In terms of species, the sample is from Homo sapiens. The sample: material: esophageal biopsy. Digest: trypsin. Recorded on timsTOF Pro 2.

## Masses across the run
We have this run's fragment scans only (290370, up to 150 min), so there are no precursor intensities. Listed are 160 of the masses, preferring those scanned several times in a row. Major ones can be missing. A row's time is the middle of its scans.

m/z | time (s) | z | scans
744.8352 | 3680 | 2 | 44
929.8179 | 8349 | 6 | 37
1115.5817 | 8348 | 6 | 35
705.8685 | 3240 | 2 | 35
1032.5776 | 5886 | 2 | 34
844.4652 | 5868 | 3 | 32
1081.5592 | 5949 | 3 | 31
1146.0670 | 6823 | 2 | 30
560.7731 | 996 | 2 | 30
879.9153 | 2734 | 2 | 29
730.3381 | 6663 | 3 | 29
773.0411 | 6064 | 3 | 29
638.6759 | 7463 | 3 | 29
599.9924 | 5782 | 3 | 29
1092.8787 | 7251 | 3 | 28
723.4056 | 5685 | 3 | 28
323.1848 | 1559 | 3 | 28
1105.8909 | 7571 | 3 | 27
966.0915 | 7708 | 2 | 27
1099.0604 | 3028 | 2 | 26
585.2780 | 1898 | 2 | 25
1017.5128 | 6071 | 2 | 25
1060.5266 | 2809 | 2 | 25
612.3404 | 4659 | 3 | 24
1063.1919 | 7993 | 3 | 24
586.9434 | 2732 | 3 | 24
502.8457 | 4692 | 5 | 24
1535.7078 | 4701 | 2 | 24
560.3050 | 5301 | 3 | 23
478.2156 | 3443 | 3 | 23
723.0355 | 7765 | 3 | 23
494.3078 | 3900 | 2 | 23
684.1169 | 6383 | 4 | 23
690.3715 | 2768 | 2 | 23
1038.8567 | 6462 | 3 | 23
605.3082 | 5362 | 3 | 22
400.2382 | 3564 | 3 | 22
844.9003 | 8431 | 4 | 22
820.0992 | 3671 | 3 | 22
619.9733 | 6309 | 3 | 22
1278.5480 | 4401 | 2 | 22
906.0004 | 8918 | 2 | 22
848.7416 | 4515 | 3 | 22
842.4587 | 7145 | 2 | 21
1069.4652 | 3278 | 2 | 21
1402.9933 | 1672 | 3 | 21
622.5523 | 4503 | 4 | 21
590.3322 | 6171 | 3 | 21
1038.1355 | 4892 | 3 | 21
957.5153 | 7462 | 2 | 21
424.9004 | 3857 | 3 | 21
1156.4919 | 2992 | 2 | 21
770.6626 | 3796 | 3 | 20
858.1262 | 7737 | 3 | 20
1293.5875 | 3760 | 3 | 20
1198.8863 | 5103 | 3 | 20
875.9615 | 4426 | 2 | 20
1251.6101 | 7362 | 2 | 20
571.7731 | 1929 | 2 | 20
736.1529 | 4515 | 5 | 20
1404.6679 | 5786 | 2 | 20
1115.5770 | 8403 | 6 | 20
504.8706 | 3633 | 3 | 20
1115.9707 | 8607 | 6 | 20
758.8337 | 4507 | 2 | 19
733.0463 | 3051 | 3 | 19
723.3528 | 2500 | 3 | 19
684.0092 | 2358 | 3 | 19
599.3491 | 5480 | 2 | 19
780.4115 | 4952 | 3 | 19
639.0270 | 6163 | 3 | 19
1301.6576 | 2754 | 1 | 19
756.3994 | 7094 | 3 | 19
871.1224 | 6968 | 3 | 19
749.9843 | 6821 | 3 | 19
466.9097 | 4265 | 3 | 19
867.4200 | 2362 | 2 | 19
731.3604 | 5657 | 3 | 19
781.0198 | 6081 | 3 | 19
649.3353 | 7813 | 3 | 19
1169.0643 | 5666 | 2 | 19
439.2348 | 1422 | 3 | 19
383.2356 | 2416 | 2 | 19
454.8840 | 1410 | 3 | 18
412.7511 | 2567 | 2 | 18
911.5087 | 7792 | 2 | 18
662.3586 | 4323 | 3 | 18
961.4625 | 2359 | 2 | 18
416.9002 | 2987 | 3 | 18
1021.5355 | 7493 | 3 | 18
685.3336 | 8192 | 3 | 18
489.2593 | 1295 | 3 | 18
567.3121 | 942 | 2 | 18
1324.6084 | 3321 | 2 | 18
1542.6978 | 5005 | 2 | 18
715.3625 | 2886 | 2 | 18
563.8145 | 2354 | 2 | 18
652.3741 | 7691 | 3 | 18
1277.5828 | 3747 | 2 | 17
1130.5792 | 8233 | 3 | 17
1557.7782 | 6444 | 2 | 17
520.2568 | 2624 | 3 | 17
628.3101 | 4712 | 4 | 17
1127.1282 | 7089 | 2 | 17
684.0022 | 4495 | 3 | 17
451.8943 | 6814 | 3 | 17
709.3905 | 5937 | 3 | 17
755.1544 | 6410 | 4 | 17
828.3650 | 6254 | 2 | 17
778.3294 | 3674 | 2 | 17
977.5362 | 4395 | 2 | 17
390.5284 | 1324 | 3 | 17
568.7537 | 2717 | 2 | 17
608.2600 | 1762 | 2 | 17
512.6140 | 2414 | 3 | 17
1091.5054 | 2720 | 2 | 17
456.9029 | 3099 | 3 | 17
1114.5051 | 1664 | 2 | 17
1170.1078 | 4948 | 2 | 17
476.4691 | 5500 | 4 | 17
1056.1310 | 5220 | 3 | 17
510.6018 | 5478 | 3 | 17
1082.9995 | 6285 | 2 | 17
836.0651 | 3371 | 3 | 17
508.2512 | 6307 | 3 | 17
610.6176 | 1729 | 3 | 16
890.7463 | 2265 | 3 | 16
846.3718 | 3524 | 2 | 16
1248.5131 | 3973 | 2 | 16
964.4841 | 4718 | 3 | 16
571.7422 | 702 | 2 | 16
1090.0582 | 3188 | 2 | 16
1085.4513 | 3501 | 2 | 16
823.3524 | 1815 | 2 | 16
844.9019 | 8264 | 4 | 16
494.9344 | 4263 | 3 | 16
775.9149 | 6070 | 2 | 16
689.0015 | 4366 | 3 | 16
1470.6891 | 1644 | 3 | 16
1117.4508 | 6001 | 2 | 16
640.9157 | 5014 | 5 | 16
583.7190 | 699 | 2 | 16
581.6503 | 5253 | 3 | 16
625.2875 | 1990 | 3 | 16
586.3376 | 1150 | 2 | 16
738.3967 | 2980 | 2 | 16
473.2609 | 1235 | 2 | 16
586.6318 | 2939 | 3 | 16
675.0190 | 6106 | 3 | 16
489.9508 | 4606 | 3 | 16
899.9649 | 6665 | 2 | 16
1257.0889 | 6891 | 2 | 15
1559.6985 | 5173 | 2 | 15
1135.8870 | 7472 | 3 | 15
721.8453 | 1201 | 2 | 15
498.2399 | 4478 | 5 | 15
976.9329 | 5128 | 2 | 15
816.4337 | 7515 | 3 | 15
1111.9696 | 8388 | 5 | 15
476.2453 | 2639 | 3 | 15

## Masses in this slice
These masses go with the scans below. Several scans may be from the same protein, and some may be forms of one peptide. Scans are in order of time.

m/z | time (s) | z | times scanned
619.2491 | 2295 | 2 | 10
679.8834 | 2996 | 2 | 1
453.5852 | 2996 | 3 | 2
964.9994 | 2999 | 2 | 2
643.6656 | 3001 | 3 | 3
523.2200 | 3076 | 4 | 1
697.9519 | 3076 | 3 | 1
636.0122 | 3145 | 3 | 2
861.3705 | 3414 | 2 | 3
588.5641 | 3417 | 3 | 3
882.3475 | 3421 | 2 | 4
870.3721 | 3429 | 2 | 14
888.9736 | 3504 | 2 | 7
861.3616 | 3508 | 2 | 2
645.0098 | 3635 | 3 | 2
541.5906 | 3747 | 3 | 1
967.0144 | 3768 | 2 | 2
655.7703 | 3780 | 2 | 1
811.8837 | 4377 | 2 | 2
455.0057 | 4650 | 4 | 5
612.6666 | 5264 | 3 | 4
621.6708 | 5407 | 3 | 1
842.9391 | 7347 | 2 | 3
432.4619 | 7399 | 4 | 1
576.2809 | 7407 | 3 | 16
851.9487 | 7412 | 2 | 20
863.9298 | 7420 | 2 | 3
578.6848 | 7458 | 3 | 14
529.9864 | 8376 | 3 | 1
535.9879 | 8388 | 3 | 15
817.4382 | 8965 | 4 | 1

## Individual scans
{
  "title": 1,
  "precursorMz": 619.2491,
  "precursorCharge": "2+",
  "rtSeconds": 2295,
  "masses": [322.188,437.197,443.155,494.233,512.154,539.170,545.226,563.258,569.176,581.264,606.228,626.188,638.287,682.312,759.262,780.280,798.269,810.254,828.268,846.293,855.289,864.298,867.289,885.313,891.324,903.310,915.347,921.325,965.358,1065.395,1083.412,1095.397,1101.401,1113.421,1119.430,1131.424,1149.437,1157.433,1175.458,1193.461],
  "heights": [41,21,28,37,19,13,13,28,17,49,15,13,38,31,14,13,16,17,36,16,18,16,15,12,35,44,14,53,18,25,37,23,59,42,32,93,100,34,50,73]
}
Sequence: DITSDTSGDFR plus an aluminium ion in place of three protons (+23.958 Da), site not determined
Confidence: 40%
Close rivals: another sequence or form [60%]
Peak labels:
| m/z | ion |
|---|---|
| 322.188 | y2 |
| 494.233 | y4 |
| 563.258 | y5-H2O |
| 581.264 | y5 |
| 682.312 | y6 |

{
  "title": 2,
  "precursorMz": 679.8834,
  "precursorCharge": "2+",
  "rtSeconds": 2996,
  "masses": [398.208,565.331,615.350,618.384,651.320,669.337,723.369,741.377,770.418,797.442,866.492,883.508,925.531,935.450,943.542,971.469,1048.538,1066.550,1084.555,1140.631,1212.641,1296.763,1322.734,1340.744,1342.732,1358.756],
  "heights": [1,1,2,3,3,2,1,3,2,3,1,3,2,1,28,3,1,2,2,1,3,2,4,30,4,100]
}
Sequence: ETGKPLDETLKK
Confidence: 99%
Peak labels:
| m/z | ion |
|---|---|
| 398.208 | b4-H2O |
| 615.350 | y11 2+ |
| 618.384 | y5 |
| 723.369 | b7-H2O |
| 741.377 | b7 |
| 925.531 | y8-H2O |
| 943.542 | y8 |
| 971.469 | b9 |
| 1066.550 | b10-H2O |
| 1084.555 | b10 |
| 1212.641 | b11 |
| 1358.756 | prec |

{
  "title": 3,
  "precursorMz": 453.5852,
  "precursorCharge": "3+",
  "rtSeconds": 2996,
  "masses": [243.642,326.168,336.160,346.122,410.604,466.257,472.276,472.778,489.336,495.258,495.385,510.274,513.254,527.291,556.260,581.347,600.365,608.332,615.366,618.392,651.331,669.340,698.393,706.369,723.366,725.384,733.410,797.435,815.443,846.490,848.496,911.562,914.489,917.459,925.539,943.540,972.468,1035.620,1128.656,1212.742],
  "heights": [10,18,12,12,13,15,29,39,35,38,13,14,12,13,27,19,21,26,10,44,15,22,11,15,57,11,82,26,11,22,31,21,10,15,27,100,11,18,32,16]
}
Sequence: ETGKPLDETLKK
Confidence: 99%
Peak labels:
| m/z | ion |
|---|---|
| 326.168 | internal-PLD |
| 346.122 | internal-DET |
| 472.276 | y8 2+ |
| 489.336 | y4 |
| 495.258 | b5-H2O |
| 556.260 | internal-PLDET |
| 600.365 | y5-H2O |
| 608.332 | b6-H2O |
| 615.366 | y11 2+ |
| 618.392 | y5 |
| 669.340 | internal-PLDETL |
| 723.366 | b7-H2O |
| 733.410 | y6 |
| 846.490 | y7 |
| 925.539 | y8-H2O |
| 943.540 | y8 |
| 1128.656 | y10 |

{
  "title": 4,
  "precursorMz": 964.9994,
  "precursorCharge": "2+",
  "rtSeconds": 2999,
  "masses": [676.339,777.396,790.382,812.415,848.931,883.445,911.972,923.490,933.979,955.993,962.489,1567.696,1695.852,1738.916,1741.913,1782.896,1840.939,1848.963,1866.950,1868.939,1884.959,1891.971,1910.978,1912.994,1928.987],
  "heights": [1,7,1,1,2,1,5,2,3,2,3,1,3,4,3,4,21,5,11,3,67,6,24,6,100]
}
Sequence: AAYLQETGKPLDETLKK with an aluminium ion in place of three protons (+23.958 Da); the site is not settled
Confidence: 40%
Close rivals: another sequence or form [60%]
Peak labels:
| m/z | ion |
|---|---|
| 676.339 | b6 |
| 812.415 | y14 2+ |
| 883.445 | b16-NH3 2+ |
| 955.993 | prec-H2O 2+ |
| 962.489 | b9 |
| 1782.896 | b16 |
| 1840.939 | y16-NH3 |
| 1928.987 | prec |

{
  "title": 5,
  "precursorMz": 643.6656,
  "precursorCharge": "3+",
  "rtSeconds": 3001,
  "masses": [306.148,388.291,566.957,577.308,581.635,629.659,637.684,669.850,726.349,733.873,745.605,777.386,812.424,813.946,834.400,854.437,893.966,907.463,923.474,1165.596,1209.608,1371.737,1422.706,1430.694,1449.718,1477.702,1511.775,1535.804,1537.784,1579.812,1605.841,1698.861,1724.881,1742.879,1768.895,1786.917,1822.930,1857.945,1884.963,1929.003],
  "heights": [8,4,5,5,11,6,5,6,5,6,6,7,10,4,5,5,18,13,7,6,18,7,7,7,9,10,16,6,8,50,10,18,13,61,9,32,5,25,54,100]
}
Sequence: AAYLQETGKPLDETLKK + an aluminium ion in place of three protons (+23.958 Da) (site open)
Confidence: 40%
Close rivals: another sequence or form [60%]
Peak labels:
| m/z | ion |
|---|---|
| 306.148 | b3 |
| 388.291 | y3 |
| 777.386 | b7 |
| 812.424 | y14 2+ |
| 834.400 | b8 |
| 893.966 | y15 2+ |
| 1605.841 | y14-H2O |
| 1768.895 | y15-H2O |
| 1786.917 | y15 |
| 1857.945 | y16 |
| 1929.003 | prec |

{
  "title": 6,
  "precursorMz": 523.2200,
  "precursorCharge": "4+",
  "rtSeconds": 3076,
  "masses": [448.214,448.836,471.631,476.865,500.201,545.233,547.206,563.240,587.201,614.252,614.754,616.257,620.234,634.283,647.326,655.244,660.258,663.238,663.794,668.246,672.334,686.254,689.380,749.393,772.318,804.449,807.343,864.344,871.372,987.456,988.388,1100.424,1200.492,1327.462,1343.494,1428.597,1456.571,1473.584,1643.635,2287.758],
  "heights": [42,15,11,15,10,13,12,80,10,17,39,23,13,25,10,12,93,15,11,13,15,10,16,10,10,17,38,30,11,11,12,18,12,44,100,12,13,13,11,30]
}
Sequence: GDRSEDFGVNEDLADSDAR with a sodium ion in place of a proton (+21.982 Da); the site is not settled
Confidence: 40%
Close rivals: another sequence or form [60%]
Peak labels:
| m/z | ion |
|---|---|
| 448.214 | y4 |
| 545.233 | b5 |
| 563.240 | y5 |
| 614.754 | b11 2+ |
| 616.257 | y6-H2O |
| 634.283 | y6 |
| 660.258 | b6 |
| 864.344 | b8 |
| 1343.494 | b12 |
| 1428.597 | a13 |
| 1456.571 | b13 |

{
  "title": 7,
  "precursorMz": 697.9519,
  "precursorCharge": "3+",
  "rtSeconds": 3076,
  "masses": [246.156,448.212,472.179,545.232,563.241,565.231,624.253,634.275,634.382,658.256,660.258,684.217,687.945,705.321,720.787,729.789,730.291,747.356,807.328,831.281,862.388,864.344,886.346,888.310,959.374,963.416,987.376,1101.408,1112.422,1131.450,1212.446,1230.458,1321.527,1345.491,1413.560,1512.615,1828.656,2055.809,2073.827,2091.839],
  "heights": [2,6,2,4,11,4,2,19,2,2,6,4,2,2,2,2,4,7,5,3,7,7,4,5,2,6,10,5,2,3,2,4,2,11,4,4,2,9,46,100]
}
Sequence: no confident match

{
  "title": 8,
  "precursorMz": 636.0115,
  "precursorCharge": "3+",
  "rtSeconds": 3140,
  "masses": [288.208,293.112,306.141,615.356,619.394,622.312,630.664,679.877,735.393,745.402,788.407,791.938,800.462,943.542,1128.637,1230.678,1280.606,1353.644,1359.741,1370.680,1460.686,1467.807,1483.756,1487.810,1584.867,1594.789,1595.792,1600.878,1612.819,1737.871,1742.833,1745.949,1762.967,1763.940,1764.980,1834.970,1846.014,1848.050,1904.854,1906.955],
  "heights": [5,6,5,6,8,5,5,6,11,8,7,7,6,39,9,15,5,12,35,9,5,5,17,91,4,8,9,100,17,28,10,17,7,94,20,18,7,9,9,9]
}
Sequence: AAYLQETGKPLDETLKK picked at isotope +1
Confidence: 65%
Close rivals: AAYLQ[Deamidated]ETGKPLDETLKK [10%]; another sequence or form [25%]
A deamidated peptide is hard to tell from a heavier isotope of the unmodified one.
Peak labels under the best match:
| m/z | ion |
|---|---|
| 306.141 | b3 |
| 615.356 | y11 2+ |
| 679.877 | y12 2+ |
| 735.393 | y13-NH3 2+ |
| 791.938 | y14-NH3 2+ |
| 800.462 | y14 2+ |
| 943.542 | y8 |
| 1612.819 | b15-H2O |
| 1745.949 | y15-NH3 |
| 1762.967 | y15 |

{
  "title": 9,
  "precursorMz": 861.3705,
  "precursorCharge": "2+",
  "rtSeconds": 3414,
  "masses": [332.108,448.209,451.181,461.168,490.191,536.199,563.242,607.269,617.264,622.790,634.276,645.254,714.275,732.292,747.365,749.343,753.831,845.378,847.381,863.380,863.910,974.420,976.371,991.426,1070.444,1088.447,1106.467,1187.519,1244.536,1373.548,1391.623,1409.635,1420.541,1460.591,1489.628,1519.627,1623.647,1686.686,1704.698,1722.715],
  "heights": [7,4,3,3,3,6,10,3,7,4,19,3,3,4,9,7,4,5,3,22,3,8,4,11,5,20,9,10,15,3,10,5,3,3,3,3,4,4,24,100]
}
Sequence: no peptide assigned

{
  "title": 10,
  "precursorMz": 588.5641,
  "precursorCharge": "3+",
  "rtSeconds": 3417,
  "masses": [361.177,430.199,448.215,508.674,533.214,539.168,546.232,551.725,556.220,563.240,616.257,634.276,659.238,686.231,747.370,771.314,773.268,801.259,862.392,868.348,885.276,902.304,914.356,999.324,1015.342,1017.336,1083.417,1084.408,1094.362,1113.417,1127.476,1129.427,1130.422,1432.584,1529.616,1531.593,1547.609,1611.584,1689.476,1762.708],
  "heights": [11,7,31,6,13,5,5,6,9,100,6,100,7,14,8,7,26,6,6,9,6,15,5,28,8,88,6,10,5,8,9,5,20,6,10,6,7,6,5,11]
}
Sequence: SEDFGVNEDLADSDAR + an aluminium ion in place of three protons (+23.958 Da) (site open)
Confidence: 90%
Peak labels:
| m/z | ion |
|---|---|
| 361.177 | y3 |
| 430.199 | y4-H2O |
| 448.215 | y4 |
| 556.220 | y10-H2O 2+ |
| 563.240 | y5 |
| 616.257 | y6-H2O |
| 634.276 | y6 |
| 747.370 | y7 |
| 862.392 | y8 |
| 885.276 | b8-NH3 |
| 902.304 | b8 |
| 999.324 | b9-H2O |
| 1017.336 | b9 |
| 1129.427 | y10 |
| 1130.422 | b10 |
| 1432.584 | y13 |
| 1529.616 | y14-H2O |
| 1547.609 | y14 |

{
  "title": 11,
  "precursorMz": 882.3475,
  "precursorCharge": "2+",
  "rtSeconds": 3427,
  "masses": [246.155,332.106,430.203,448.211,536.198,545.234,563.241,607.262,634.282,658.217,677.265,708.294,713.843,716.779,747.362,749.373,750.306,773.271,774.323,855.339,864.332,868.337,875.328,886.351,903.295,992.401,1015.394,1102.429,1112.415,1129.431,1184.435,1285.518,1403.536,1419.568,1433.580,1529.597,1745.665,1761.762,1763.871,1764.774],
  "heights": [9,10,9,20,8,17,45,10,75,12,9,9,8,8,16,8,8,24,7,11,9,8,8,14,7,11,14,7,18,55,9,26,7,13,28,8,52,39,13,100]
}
Same neutral mass as scan 10, at another charge and at about the same time. A modification may sit on another residue here, which would move the fragments between the two sites. Shared peaks include scan 10's y4, y5, y6, y7 and y10.
Sequence: SEDFGVNEDLADSDAR with an aluminium ion in place of three protons (+23.958 Da); the site is not settled
Confidence: 90%
Peak labels:
| m/z | ion |
|---|---|
| 246.155 | y2 |
| 332.106 | b3 |
| 430.203 | y4-H2O |
| 448.211 | y4 |
| 536.198 | b5 |
| 545.234 | y5-H2O |
| 563.241 | y5 |
| 634.282 | y6 |
| 708.294 | y13-NH3 2+ |
| 747.362 | y7 |
| 774.323 | y14 2+ |
| 868.337 | y8-H2O |
| 886.351 | y8 |
| 1015.394 | y9 |
| 1112.415 | b10-H2O |
| 1129.431 | y10 |
| 1184.435 | b11-NH3 |
| 1285.518 | y12 |
| 1403.536 | b13 |
| 1529.597 | y14-H2O |

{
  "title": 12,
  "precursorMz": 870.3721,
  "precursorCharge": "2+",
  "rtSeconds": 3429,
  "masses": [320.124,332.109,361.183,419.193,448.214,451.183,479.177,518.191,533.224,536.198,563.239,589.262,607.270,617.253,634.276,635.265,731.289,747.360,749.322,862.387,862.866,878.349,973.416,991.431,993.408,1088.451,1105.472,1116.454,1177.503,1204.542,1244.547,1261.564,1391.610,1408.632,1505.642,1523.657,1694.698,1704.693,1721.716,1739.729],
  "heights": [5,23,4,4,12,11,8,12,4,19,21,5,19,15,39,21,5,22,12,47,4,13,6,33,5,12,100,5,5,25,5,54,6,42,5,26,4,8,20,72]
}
Against scan 10, the neutral mass is about 23.94 Da lighter. Recurring here: that scan's y3, y4, y5, y6, y7 and y8. Shifted by that mass: scan 10's b8 to 878.349, y10 to 1105.472, y13 to 1408.632, y14 to 1523.657.
Sequence: SEDFGVNEDLADSDAR
Confidence: 99%
Peak labels:
| m/z | ion |
|---|---|
| 320.124 | internal-DFG |
| 332.109 | b3 |
| 361.183 | y3 |
| 419.193 | internal-DFGV |
| 448.214 | y4 |
| 451.183 | a4 |
| 479.177 | b4 |
| 518.191 | b5-H2O |
| 536.198 | b5 |
| 563.239 | y5 |
| 607.270 | a6 |
| 617.253 | b6-H2O |
| 634.276 | y6 |
| 635.265 | b6 |
| 747.360 | y7 |
| 862.387 | y8 |
| 878.349 | b8 |
| 973.416 | y9-H2O |
| 991.431 | y9 |
| 1088.451 | b10-H2O |
| 1105.472 | y10 |
| 1177.503 | b11 |
| 1204.542 | y11 |
| 1244.547 | y12-NH3 |
| 1261.564 | y12 |
| 1391.610 | y13-NH3 |
| 1408.632 | y13 |
| 1505.642 | y14-H2O |
| 1523.657 | y14 |
| 1739.729 | prec |

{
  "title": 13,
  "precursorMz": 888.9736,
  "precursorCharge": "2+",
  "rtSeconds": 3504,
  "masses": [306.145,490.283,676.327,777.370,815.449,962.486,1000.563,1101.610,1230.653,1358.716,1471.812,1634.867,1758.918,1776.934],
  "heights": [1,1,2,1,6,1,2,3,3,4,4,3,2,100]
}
Sequence: AAYLQETGKPLDETLK
Confidence: 99%
Peak labels:
| m/z | ion |
|---|---|
| 306.145 | b3 |
| 490.283 | y4 |
| 676.327 | b6 |
| 777.370 | b7 |
| 815.449 | y7 |
| 962.486 | b9 |
| 1000.563 | y9 |
| 1101.610 | y10 |
| 1230.653 | y11 |
| 1358.716 | y12 |
| 1471.812 | y13 |
| 1634.867 | y14 |
| 1776.934 | prec |

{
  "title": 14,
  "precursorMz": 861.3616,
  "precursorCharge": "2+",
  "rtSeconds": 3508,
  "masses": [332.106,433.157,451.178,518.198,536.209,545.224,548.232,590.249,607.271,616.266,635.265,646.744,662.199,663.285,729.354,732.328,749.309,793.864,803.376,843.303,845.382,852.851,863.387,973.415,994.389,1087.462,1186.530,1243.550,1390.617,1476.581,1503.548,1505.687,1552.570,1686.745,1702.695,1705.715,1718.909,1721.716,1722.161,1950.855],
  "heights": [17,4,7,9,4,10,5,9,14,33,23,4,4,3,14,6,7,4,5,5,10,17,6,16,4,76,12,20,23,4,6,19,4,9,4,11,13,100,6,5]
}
Sequence: SEDFGVNEDLAD[Dehydrated]SDAR
Confidence: 30%
Close rivals: SEDFGVNEDLADSD[Dehydrated]AR [30%]; SEDFGVNEDLADS[Dehydrated]DAR [30%]
The fragments leave the site open.
Peak labels under the best match:
| m/z | ion |
|---|---|
| 332.106 | b3 |
| 545.224 | y5 |
| 607.271 | a6 |
| 616.266 | y6 |
| 635.265 | b6 |
| 729.354 | y7 |
| 749.309 | b7 |
| 852.851 | prec-NH3 2+ |
| 973.415 | y9 |
| 1087.462 | y10 |
| 1186.530 | y11 |
| 1243.550 | y12 |
| 1390.617 | y13 |
| 1476.581 | b14 |
| 1721.716 | prec |

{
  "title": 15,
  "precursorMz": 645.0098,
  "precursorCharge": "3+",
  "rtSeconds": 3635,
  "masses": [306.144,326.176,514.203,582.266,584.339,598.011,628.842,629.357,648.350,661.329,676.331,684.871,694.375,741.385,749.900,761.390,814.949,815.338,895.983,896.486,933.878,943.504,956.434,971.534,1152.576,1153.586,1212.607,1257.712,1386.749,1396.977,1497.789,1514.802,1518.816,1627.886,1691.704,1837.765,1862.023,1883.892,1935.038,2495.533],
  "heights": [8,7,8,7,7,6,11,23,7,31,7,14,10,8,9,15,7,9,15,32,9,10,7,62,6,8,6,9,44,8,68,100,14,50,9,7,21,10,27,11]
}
Against scan 13, the neutral mass is about 156.07 Da heavier. Shared peaks include scan 13's b3 and b6. Shifted by that mass: that scan's y7 to 971.534 (y8 here), y10 to 1257.712 (y11 here), y11 to 1386.749 (y12 here), y12 to 1514.802 (y13 here), y13 to 1627.886 (y14 here).
Sequence: AAYLQETGKPLDETLK[Formyl]K
Confidence: 65%
Close rivals: AAYLQETGKPLDET[Formyl]LKK [15%]; another sequence or form [20%]
The fragments leave the site open.
Peak labels under the best match:
| m/z | ion |
|---|---|
| 306.144 | b3 |
| 629.357 | y11 2+ |
| 676.331 | b6 |
| 684.871 | y12-H2O 2+ |
| 761.390 | y6 |
| 895.983 | y15 2+ |
| 971.534 | y8 |
| 1257.712 | y11 |
| 1386.749 | y12 |
| 1497.789 | y13-NH3 |
| 1514.802 | y13 |
| 1627.886 | y14 |
| 1862.023 | y16 |

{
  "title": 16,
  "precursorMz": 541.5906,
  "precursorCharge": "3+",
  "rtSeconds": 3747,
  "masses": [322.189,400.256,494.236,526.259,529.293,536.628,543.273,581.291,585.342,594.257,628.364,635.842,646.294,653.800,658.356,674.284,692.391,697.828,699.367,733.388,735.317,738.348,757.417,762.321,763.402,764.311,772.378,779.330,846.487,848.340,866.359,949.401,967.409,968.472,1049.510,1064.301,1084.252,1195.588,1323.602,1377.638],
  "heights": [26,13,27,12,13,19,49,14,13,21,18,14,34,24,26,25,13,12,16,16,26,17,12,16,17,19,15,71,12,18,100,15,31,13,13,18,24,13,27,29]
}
Sequence: DLAKDITSDT[Dehydrated]SGDFR
Confidence: 45%
Close rivals: DLAKDITSDTS[Dehydrated]GDFR [30%]; DLAKDITSD[Dehydrated]TSGDFR [10%]; another sequence or form [15%]
The fragments leave the site open.
Peak labels under the best match:
| m/z | ion |
|---|---|
| 322.189 | y2 |
| 494.236 | y4 |
| 526.259 | b5-NH3 |
| 543.273 | b5 |
| 646.294 | y6-H2O |
| 653.800 | y12-NH3 2+ |
| 697.828 | y13 2+ |
| 757.417 | b7 |
| 779.330 | y7 |
| 848.340 | y8-H2O |
| 866.359 | y8 |
| 949.401 | y9-H2O |
| 967.409 | y9 |
| 1323.602 | y12 |
| 1377.638 | y13-NH3 |

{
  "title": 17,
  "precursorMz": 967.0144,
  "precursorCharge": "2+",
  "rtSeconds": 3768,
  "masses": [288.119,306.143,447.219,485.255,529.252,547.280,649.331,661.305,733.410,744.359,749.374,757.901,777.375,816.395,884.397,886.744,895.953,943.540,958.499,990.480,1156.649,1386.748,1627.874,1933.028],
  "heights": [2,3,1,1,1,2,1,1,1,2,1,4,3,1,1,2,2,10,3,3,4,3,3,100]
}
Sequence: AAYLQETGK[Formyl]PLDETLKK
Confidence: 40%
Close rivals: another sequence or form [60%]
Peak labels:
| m/z | ion |
|---|---|
| 288.119 | internal-ETG |
| 306.143 | b3 |
| 547.280 | b5 |
| 649.331 | b12-H2O 2+ |
| 733.410 | y6 |
| 749.374 | a7 |
| 757.901 | y13 2+ |
| 777.375 | b7 |
| 816.395 | b8-H2O |
| 943.540 | y8 |
| 958.499 | prec-NH3 2+ |
| 990.480 | b9 |
| 1156.649 | y10 |
| 1386.748 | y12 |
| 1627.874 | y14 |

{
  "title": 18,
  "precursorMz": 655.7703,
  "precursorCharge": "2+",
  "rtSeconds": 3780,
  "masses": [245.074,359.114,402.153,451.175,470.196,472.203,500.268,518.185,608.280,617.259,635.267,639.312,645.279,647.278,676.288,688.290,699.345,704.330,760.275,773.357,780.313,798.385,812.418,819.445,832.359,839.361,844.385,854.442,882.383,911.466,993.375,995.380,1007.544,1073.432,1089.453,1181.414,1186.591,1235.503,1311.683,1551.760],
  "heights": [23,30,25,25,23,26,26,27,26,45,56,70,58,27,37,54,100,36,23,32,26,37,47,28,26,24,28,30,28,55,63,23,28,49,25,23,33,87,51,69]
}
Sequence: SEDFGVNEDLAD
Confidence: 80%
Close rivals: another sequence or form [20%]
Peak labels:
| m/z | ion |
|---|---|
| 518.185 | b5-H2O |
| 617.259 | b6-H2O |
| 635.267 | b6 |
| 676.288 | y6 |
| 832.359 | y8 |
| 993.375 | b9 |
| 1089.453 | b10-NH3 |

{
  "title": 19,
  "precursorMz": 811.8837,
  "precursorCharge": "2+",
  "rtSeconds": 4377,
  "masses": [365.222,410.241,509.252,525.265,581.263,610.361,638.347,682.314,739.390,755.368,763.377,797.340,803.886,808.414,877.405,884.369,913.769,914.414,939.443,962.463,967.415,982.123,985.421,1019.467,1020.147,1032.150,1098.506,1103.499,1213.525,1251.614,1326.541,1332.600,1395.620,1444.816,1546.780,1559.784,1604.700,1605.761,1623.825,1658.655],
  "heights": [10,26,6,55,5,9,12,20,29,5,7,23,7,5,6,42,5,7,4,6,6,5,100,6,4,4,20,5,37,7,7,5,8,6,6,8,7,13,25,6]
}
Sequence: D[Dehydrated]LAKDITSDTSGDFR
Confidence: 85%
Close rivals: another sequence or form [15%]
Peak labels:
| m/z | ion |
|---|---|
| 410.241 | b4 |
| 525.265 | b5 |
| 581.263 | y5 |
| 638.347 | b6 |
| 682.314 | y6 |
| 739.390 | b7 |
| 763.377 | y14 2+ |
| 797.340 | y7 |
| 808.414 | b8-H2O |
| 884.369 | y8 |
| 967.415 | y9-H2O |
| 985.421 | y9 |
| 1098.506 | y10 |
| 1213.525 | y11 |
| 1395.620 | y13-NH3 |

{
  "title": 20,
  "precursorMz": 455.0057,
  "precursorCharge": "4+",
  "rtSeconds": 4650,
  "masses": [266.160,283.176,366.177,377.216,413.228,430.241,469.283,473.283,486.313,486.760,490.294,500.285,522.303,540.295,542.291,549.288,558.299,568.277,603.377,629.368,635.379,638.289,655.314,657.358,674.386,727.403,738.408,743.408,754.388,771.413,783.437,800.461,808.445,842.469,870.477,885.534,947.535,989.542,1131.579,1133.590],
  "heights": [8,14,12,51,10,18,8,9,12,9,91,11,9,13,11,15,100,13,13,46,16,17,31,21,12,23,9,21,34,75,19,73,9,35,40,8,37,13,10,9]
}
Sequence: RKGTDVNVFNT[Dehydrated]ILTTR
Confidence: 90%
Peak labels:
| m/z | ion |
|---|---|
| 377.216 | y3 |
| 490.294 | y4 |
| 540.295 | b5-H2O |
| 558.299 | b5 |
| 603.377 | y5 |
| 629.368 | a6 |
| 657.358 | b6 |
| 738.408 | y13 2+ |
| 754.388 | b7-NH3 |
| 771.413 | b7 |
| 783.437 | y7-NH3 |
| 800.461 | y7 |
| 870.477 | b8 |
| 947.535 | y8 |
| 1131.579 | b10 |

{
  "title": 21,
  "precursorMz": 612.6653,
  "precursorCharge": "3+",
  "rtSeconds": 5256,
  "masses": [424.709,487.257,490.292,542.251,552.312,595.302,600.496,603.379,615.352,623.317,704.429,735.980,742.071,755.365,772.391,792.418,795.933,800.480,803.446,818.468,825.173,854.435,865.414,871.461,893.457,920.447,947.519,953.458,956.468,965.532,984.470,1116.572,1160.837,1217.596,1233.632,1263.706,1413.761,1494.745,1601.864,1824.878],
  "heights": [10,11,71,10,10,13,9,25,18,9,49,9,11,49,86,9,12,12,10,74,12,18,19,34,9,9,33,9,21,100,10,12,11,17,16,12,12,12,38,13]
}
Sequence: R[Deamidated]KGTDVNVFNTILTTR
Confidence: 80%
Close rivals: RKGTDVN[Deamidated]VFNTILTTR [5%]; another sequence or form [15%]
The fragments leave the site open.
Peak labels under the best match:
| m/z | ion |
|---|---|
| 490.292 | y4 |
| 542.251 | b5-NH3 |
| 603.379 | y5 |
| 704.429 | y6 |
| 755.365 | b7-NH3 |
| 772.391 | b7 |
| 818.468 | y7 |
| 854.435 | b8-NH3 |
| 871.461 | b8 |
| 947.519 | y8-H2O |
| 965.532 | y8 |
| 1233.632 | b11 |

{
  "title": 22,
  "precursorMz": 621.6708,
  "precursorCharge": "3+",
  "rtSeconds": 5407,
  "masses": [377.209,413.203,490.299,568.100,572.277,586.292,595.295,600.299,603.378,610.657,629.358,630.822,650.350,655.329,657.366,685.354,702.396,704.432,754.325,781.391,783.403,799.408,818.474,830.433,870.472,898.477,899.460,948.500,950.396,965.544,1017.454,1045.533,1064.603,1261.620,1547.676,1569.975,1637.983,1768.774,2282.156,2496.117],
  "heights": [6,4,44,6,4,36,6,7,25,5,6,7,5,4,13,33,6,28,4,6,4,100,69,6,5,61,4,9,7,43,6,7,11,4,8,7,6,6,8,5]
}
Compared with scan 20, the neutral mass is about 46.00 Da heavier. The peaks in common include scan 20's y3, y4 and y5.
Sequence: RK[Formyl]GTDVNVFNTILTTR
Confidence: 80%
Close rivals: [Formyl]-RKGTDVNVFNTILTTR [5%]; another sequence or form [15%]
The fragments leave the site open.
Peak labels under the best match:
| m/z | ion |
|---|---|
| 377.209 | y3 |
| 490.299 | y4 |
| 586.292 | b5 |
| 603.378 | y5 |
| 630.822 | b11 2+ |
| 657.366 | a6 |
| 685.354 | b6 |
| 704.432 | y6 |
| 781.391 | b7-H2O |
| 799.408 | b7 |
| 818.474 | y7 |
| 898.477 | b8 |
| 965.544 | y8 |
| 1045.533 | b9 |
| 1064.603 | y9 |

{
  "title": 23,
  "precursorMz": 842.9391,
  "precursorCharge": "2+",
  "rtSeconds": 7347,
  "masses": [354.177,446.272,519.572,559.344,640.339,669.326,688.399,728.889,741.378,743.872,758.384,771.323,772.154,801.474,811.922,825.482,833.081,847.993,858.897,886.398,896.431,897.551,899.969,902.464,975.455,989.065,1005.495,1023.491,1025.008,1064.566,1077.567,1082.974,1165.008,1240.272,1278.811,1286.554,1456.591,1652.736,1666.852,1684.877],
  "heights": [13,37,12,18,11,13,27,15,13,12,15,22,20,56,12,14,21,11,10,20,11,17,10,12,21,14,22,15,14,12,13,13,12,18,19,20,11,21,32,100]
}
Sequence: GLGT[Dehydrated]DEDTLIEILASR
Confidence: 10%
Close rivals: GLGTDEDT[Dehydrated]LIEILASR [10%]; GLGTD[Dehydrated]EDTLIEILASR [5%]; GLGTDED[Dehydrated]TLIEILASR [5%]; another sequence or form [70%]
The fragments leave the site open.
Peak labels under the best match:
| m/z | ion |
|---|---|
| 446.272 | y4 |
| 688.399 | y6 |
| 771.323 | b8 |
| 801.474 | y7 |
| 897.551 | y8-NH3 |
| 1684.877 | prec |

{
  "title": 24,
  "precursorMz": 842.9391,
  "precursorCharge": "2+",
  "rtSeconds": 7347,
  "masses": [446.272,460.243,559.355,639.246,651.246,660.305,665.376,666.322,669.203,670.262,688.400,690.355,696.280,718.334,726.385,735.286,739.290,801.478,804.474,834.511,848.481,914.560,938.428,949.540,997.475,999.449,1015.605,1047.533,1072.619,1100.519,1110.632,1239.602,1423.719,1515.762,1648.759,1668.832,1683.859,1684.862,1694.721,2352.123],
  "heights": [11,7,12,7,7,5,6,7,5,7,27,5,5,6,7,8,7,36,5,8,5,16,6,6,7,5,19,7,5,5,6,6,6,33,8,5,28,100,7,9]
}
Sequence: GLGT[Dehydrated]DEDTLIEILASR
Confidence: 15%
Close rivals: GLGTD[Dehydrated]EDTLIEILASR [10%]; GLGTDED[Dehydrated]TLIEILASR [10%]; GLGTDE[Dehydrated]DTLIEILASR [5%]; another sequence or form [60%]
The fragments leave the site open.
Peak labels under the best match:
| m/z | ion |
|---|---|
| 446.272 | y4 |
| 559.355 | y5 |
| 670.262 | b7 |
| 688.400 | y6 |
| 801.478 | y7 |
| 914.560 | y8 |
| 997.475 | b10 |
| 1015.605 | y9 |
| 1239.602 | b12 |
| 1423.719 | b14 |
| 1684.862 | prec |

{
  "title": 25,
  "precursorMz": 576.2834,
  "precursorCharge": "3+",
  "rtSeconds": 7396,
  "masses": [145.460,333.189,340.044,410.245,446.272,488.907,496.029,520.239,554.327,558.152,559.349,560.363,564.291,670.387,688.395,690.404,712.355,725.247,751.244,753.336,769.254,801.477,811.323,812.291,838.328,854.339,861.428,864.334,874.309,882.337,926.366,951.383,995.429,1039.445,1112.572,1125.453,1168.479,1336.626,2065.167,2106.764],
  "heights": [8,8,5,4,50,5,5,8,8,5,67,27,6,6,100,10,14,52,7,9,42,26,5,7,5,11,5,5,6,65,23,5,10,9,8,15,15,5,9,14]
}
Sequence: GLGTDEDTLIEILASR, carrying an aluminium ion in place of three protons (+23.958 Da) at an undetermined site
Confidence: 40%
Close rivals: another sequence or form [60%]
Peak labels:
| m/z | ion |
|---|---|
| 333.189 | y3 |
| 446.272 | y4 |
| 559.349 | y5 |
| 670.387 | y6-H2O |
| 688.395 | y6 |
| 801.477 | y7 |
| 926.366 | b9 |
| 1039.445 | b10 |
| 1168.479 | b11 |

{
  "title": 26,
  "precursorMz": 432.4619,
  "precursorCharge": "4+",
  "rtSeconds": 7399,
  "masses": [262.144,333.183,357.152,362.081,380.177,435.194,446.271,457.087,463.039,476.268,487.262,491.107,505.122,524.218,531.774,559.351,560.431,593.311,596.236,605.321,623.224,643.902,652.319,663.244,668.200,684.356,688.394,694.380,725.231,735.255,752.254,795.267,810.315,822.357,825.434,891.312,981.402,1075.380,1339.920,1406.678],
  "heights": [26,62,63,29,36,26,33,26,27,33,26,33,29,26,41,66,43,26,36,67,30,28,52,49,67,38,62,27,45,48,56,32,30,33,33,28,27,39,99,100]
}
Sequence: GLGTDEDTLIEILASR + an aluminium ion in place of three protons (+23.958 Da) (site open)
Confidence: 40%
Close rivals: another sequence or form [60%]
Peak labels:
| m/z | ion |
|---|---|
| 333.183 | y3 |
| 446.271 | y4 |
| 559.351 | y5 |
| 688.394 | y6 |
| 795.267 | b8-H2O |

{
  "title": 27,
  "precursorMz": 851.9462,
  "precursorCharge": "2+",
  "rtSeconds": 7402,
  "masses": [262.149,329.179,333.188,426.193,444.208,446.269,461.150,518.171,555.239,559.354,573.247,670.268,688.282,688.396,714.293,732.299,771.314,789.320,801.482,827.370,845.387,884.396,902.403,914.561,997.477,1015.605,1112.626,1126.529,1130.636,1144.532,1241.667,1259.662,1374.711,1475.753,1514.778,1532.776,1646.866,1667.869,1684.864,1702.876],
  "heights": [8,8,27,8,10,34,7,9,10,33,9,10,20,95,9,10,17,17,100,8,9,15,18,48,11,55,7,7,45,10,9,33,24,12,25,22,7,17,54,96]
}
Sequence: GLGTDEDTLIEILASR
Confidence: 99%
Peak labels:
| m/z | ion |
|---|---|
| 262.149 | y2 |
| 329.179 | b4 |
| 333.188 | y3 |
| 426.193 | b5-H2O |
| 444.208 | b5 |
| 446.269 | y4 |
| 461.150 | internal-TDED |
| 555.239 | b6-H2O |
| 559.354 | y5 |
| 573.247 | b6 |
| 670.268 | b7-H2O |
| 688.282 | b7 |
| 688.396 | y6 |
| 771.314 | b8-H2O |
| 789.320 | b8 |
| 801.482 | y7 |
| 884.396 | b9-H2O |
| 902.403 | b9 |
| 914.561 | y8 |
| 997.477 | b10-H2O |
| 1015.605 | y9 |
| 1112.626 | y10-H2O |
| 1126.529 | b11-H2O |
| 1130.636 | y10 |
| 1144.532 | b11 |
| 1241.667 | y11-H2O |
| 1259.662 | y11 |
| 1374.711 | y12 |
| 1475.753 | y13 |
| 1514.778 | y14-H2O |
| 1532.776 | y14 |
| 1702.876 | prec |

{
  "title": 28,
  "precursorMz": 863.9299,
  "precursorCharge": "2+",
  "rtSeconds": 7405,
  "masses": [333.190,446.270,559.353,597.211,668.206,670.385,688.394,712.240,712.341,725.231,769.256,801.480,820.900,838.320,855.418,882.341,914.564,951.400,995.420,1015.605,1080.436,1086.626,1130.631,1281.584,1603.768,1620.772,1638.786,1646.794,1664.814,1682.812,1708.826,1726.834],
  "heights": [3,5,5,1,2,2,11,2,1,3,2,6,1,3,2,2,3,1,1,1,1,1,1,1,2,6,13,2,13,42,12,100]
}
Compared with scan 27, this peptide measures about 23.97 Da heavier. Recurring here: that scan's y3, y4, y5, y6, y7, y8, y9 and y10. Shifted by that mass: scan 27's b6 to 597.211, b7 to 712.240.
Sequence: GLGTDEDTLIEILASR with an aluminium ion in place of three protons (+23.958 Da); the site is not settled
Confidence: 90%
Peak labels:
| m/z | ion |
|---|---|
| 333.190 | y3 |
| 446.270 | y4 |
| 559.353 | y5 |
| 597.211 | b6 |
| 670.385 | y6-H2O |
| 688.394 | y6 |
| 712.240 | b7 |
| 801.480 | y7 |
| 855.418 | prec-NH3 2+ |
| 914.564 | y8 |
| 1015.605 | y9 |
| 1130.631 | y10 |
| 1281.584 | b12 |
| 1726.834 | prec |

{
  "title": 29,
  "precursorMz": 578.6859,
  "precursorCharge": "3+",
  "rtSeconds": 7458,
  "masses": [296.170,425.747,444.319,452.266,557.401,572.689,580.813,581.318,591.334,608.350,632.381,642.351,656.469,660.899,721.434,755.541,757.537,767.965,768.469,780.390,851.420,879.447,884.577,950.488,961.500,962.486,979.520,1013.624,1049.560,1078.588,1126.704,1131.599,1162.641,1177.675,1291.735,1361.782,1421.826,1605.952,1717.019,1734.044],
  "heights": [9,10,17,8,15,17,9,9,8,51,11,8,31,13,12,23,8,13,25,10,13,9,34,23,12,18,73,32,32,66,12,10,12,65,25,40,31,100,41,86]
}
Sequence: KALTGHLEEVVLALLK
Confidence: 99%
Peak labels:
| m/z | ion |
|---|---|
| 296.170 | b6-NH3 2+ |
| 425.747 | b8 2+ |
| 444.319 | y4 |
| 557.401 | y5 |
| 572.689 | prec-H2O 3+ |
| 580.813 | b11-NH3 2+ |
| 581.318 | b11-NH3 2+ 13C |
| 591.334 | b6-NH3 |
| 608.350 | b6 |
| 632.381 | y11 2+ |
| 656.469 | y6 |
| 660.899 | y12 2+ |
| 721.434 | b7 |
| 755.541 | y7 |
| 767.965 | y14 2+ |
| 884.577 | y8 |
| 961.500 | b9-H2O |
| 962.486 | b9-NH3 |
| 979.520 | b9 |
| 1013.624 | y9 |
| 1078.588 | b10 |
| 1126.704 | y10 |
| 1177.675 | b11 |
| 1361.782 | b13 |
| 1421.826 | y13 |
| 1605.952 | y15 |
| 1734.044 | prec |

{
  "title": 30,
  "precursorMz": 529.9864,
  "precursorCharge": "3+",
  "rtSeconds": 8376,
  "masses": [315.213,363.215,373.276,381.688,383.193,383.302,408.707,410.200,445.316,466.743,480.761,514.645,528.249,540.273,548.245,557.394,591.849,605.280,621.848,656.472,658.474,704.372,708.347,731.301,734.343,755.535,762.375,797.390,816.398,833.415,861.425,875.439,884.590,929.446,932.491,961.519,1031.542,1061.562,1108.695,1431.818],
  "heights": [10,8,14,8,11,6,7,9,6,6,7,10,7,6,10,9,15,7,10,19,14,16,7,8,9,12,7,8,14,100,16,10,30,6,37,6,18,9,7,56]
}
Sequence: ALTGHLE[Dehydrated]EVVLALLK
Confidence: 25%
Close rivals: ALT[Dehydrated]GHLEEVVLALLK [10%]; another sequence or form [65%]
The fragments leave the site open.
Peak labels under the best match:
| m/z | ion |
|---|---|
| 373.276 | y3 |
| 466.743 | b9 2+ |
| 557.394 | y5 |
| 656.472 | y6 |
| 704.372 | b7 |
| 755.535 | y7 |
| 833.415 | b8 |
| 884.590 | y8 |
| 932.491 | b9 |
| 1031.542 | b10 |
| 1108.695 | y10 |

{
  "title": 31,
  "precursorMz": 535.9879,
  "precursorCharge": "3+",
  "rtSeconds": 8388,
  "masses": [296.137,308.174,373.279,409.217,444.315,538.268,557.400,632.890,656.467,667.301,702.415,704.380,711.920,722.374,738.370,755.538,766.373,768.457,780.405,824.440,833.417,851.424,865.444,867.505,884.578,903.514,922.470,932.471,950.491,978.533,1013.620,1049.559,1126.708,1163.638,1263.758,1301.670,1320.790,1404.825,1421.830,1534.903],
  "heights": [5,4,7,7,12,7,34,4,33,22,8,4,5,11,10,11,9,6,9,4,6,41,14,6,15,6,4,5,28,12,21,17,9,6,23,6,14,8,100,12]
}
Against scan 29, this peptide measures about 128.09 Da lighter. Recurring here: scan 29's y4, y5, y6, y7, y8, y9, y10 and y13. Shifted by that mass: scan 29's b9 to 851.424 (b8 here), b10 to 950.491 (b9 here), b11 to 1049.559 (b10 here).
Sequence: ALTGHLEEVVLALLK
Confidence: 99%
Peak labels:
| m/z | ion |
|---|---|
| 373.279 | y3 |
| 409.217 | internal-LTGH |
| 444.315 | y4 |
| 557.400 | y5 |
| 656.467 | y6 |
| 702.415 | y13-H2O 2+ |
| 722.374 | b7 |
| 755.538 | y7 |
| 833.417 | b8-H2O |
| 851.424 | b8 |
| 884.578 | y8 |
| 932.471 | b9-H2O |
| 950.491 | b9 |
| 1013.620 | y9 |
| 1049.559 | b10 |
| 1126.708 | y10 |
| 1263.758 | y11 |
| 1320.790 | y12 |
| 1421.830 | y13 |
| 1534.903 | y14 |

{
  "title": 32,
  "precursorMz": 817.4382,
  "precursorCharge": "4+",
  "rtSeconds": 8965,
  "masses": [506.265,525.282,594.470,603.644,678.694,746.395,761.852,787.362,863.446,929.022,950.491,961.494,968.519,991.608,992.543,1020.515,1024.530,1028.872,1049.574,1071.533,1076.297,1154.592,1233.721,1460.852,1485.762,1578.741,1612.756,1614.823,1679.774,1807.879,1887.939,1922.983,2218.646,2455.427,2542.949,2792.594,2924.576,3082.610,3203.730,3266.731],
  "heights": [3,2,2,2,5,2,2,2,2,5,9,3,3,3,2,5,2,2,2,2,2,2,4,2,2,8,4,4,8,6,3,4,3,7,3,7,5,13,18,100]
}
Against scan 31, the neutral mass is about 1660.78 Da heavier. Recurring here: scan 31's b9 and b10. Moved by the same mass: scan 31's y11 to 2924.576 (y26 here), y13 to 3082.610 (y28 here).
Sequence: ALTGHLEEVVLALLKTPAQFDADELRAAM[Oxidation]K
Confidence: 90%
Peak labels:
| m/z | ion |
|---|---|
| 525.282 | b10 2+ |
| 678.694 | y18 3+ |
| 950.491 | b9 |
| 1020.515 | y9 |
| 1049.574 | b10 |
| 1071.533 | y10-CH4SO |
| 1578.741 | y14 |
| 1679.774 | y15 |
| 1807.879 | y16 |
| 2924.576 | y26 |
| 3082.610 | y28 |
| 3266.731 | prec |

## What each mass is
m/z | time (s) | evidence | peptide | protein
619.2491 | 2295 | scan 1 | DITSDTSGDFR with an aluminium ion in place of three protons (+23.958 Da) (unlocalised) (only a guess) | ANXA1, if the peptide is right
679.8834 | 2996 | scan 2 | ETGKPLDETLKK | ANXA1
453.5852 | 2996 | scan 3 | ETGKPLDETLKK | ANXA1
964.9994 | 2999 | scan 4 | AAYLQETGKPLDETLKK, carrying an aluminium ion in place of three protons (+23.958 Da) at an undetermined site (only a guess) | ANXA1, if the peptide is right
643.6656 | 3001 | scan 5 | AAYLQETGKPLDETLKK with an aluminium ion in place of three protons (+23.958 Da) (unlocalised) (only a guess) | ANXA1, if the peptide is right
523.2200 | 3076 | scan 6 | GDRSEDFGVNEDLADSDAR with a sodium ion in place of a proton (+21.982 Da); the site is not settled (only a guess) | ANXA1, if the peptide is right
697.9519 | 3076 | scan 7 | unlabelled | -
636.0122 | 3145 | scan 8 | AAYLQETGKPLDETLKK picked at isotope +1 (uncertain) | ANXA1, if the peptide is right
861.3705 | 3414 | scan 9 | unlabelled | -
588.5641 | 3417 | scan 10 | SEDFGVNEDLADSDAR with an aluminium ion in place of three protons (+23.958 Da) (unlocalised) | ANXA1
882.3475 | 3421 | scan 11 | SEDFGVNEDLADSDAR with an aluminium ion in place of three protons (+23.958 Da) (unlocalised) | ANXA1
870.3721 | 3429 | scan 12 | SEDFGVNEDLADSDAR | ANXA1
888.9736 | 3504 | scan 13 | AAYLQETGKPLDETLK | ANXA1
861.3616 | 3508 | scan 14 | SEDFGVNEDLAD[Dehydrated]SDAR (site uncertain) | ANXA1
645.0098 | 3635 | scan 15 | AAYLQETGKPLDETLK[Formyl]K (site uncertain) | ANXA1
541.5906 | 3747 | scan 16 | DLAKDITSDT[Dehydrated]SGDFR (site uncertain) | ANXA1
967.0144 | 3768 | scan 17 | AAYLQETGK[Formyl]PLDETLKK (only a guess) | ANXA1, if the peptide is right
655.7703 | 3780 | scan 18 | SEDFGVNEDLAD (uncertain) | ANXA1, if the peptide is right
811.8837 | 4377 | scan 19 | D[Dehydrated]LAKDITSDTSGDFR | ANXA1
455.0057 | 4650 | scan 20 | RKGTDVNVFNT[Dehydrated]ILTTR | ANXA1
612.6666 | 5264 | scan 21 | R[Deamidated]KGTDVNVFNTILTTR (site uncertain) | ANXA1
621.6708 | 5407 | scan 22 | RK[Formyl]GTDVNVFNTILTTR (site uncertain) | ANXA1
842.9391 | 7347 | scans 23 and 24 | GLGT[Dehydrated]DEDTLIEILASR (only a guess) | ANXA1, if the peptide is right
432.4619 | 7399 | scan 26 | GLGTDEDTLIEILASR and an aluminium ion in place of three protons (+23.958 Da), position not fixed by the fragments (only a guess) | ANXA1, if the peptide is right
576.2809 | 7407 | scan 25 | GLGTDEDTLIEILASR plus an aluminium ion in place of three protons (+23.958 Da), site not determined (only a guess) | ANXA1, if the peptide is right
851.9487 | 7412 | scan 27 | GLGTDEDTLIEILASR | ANXA1
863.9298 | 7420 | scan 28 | GLGTDEDTLIEILASR plus an aluminium ion in place of three protons (+23.958 Da), site not determined | ANXA1
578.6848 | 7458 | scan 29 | KALTGHLEEVVLALLK | ANXA1
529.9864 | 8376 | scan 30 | ALTGHLE[Dehydrated]EVVLALLK (only a guess) | ANXA1, if the peptide is right
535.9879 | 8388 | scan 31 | ALTGHLEEVVLALLK | ANXA1
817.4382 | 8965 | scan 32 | ALTGHLEEVVLALLKTPAQFDADELRAAM[Oxidation]K | ANXA1

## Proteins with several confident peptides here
- Scans 2, 3, 10, 11, 12, 13, 14, 15, 16, 19, 20, 21, 22, 27, 28, 29, 31 and 32: 10 peptides of Annexin A1 (ANXA1, P04083). These scans cover residues 82-144, 163-177, 189-204 and 213-228 of its 346 residues. Scans 1, 4, 5, 6, 8, 17, 18, 23, 24, 25, 26 and 30 may belong here too.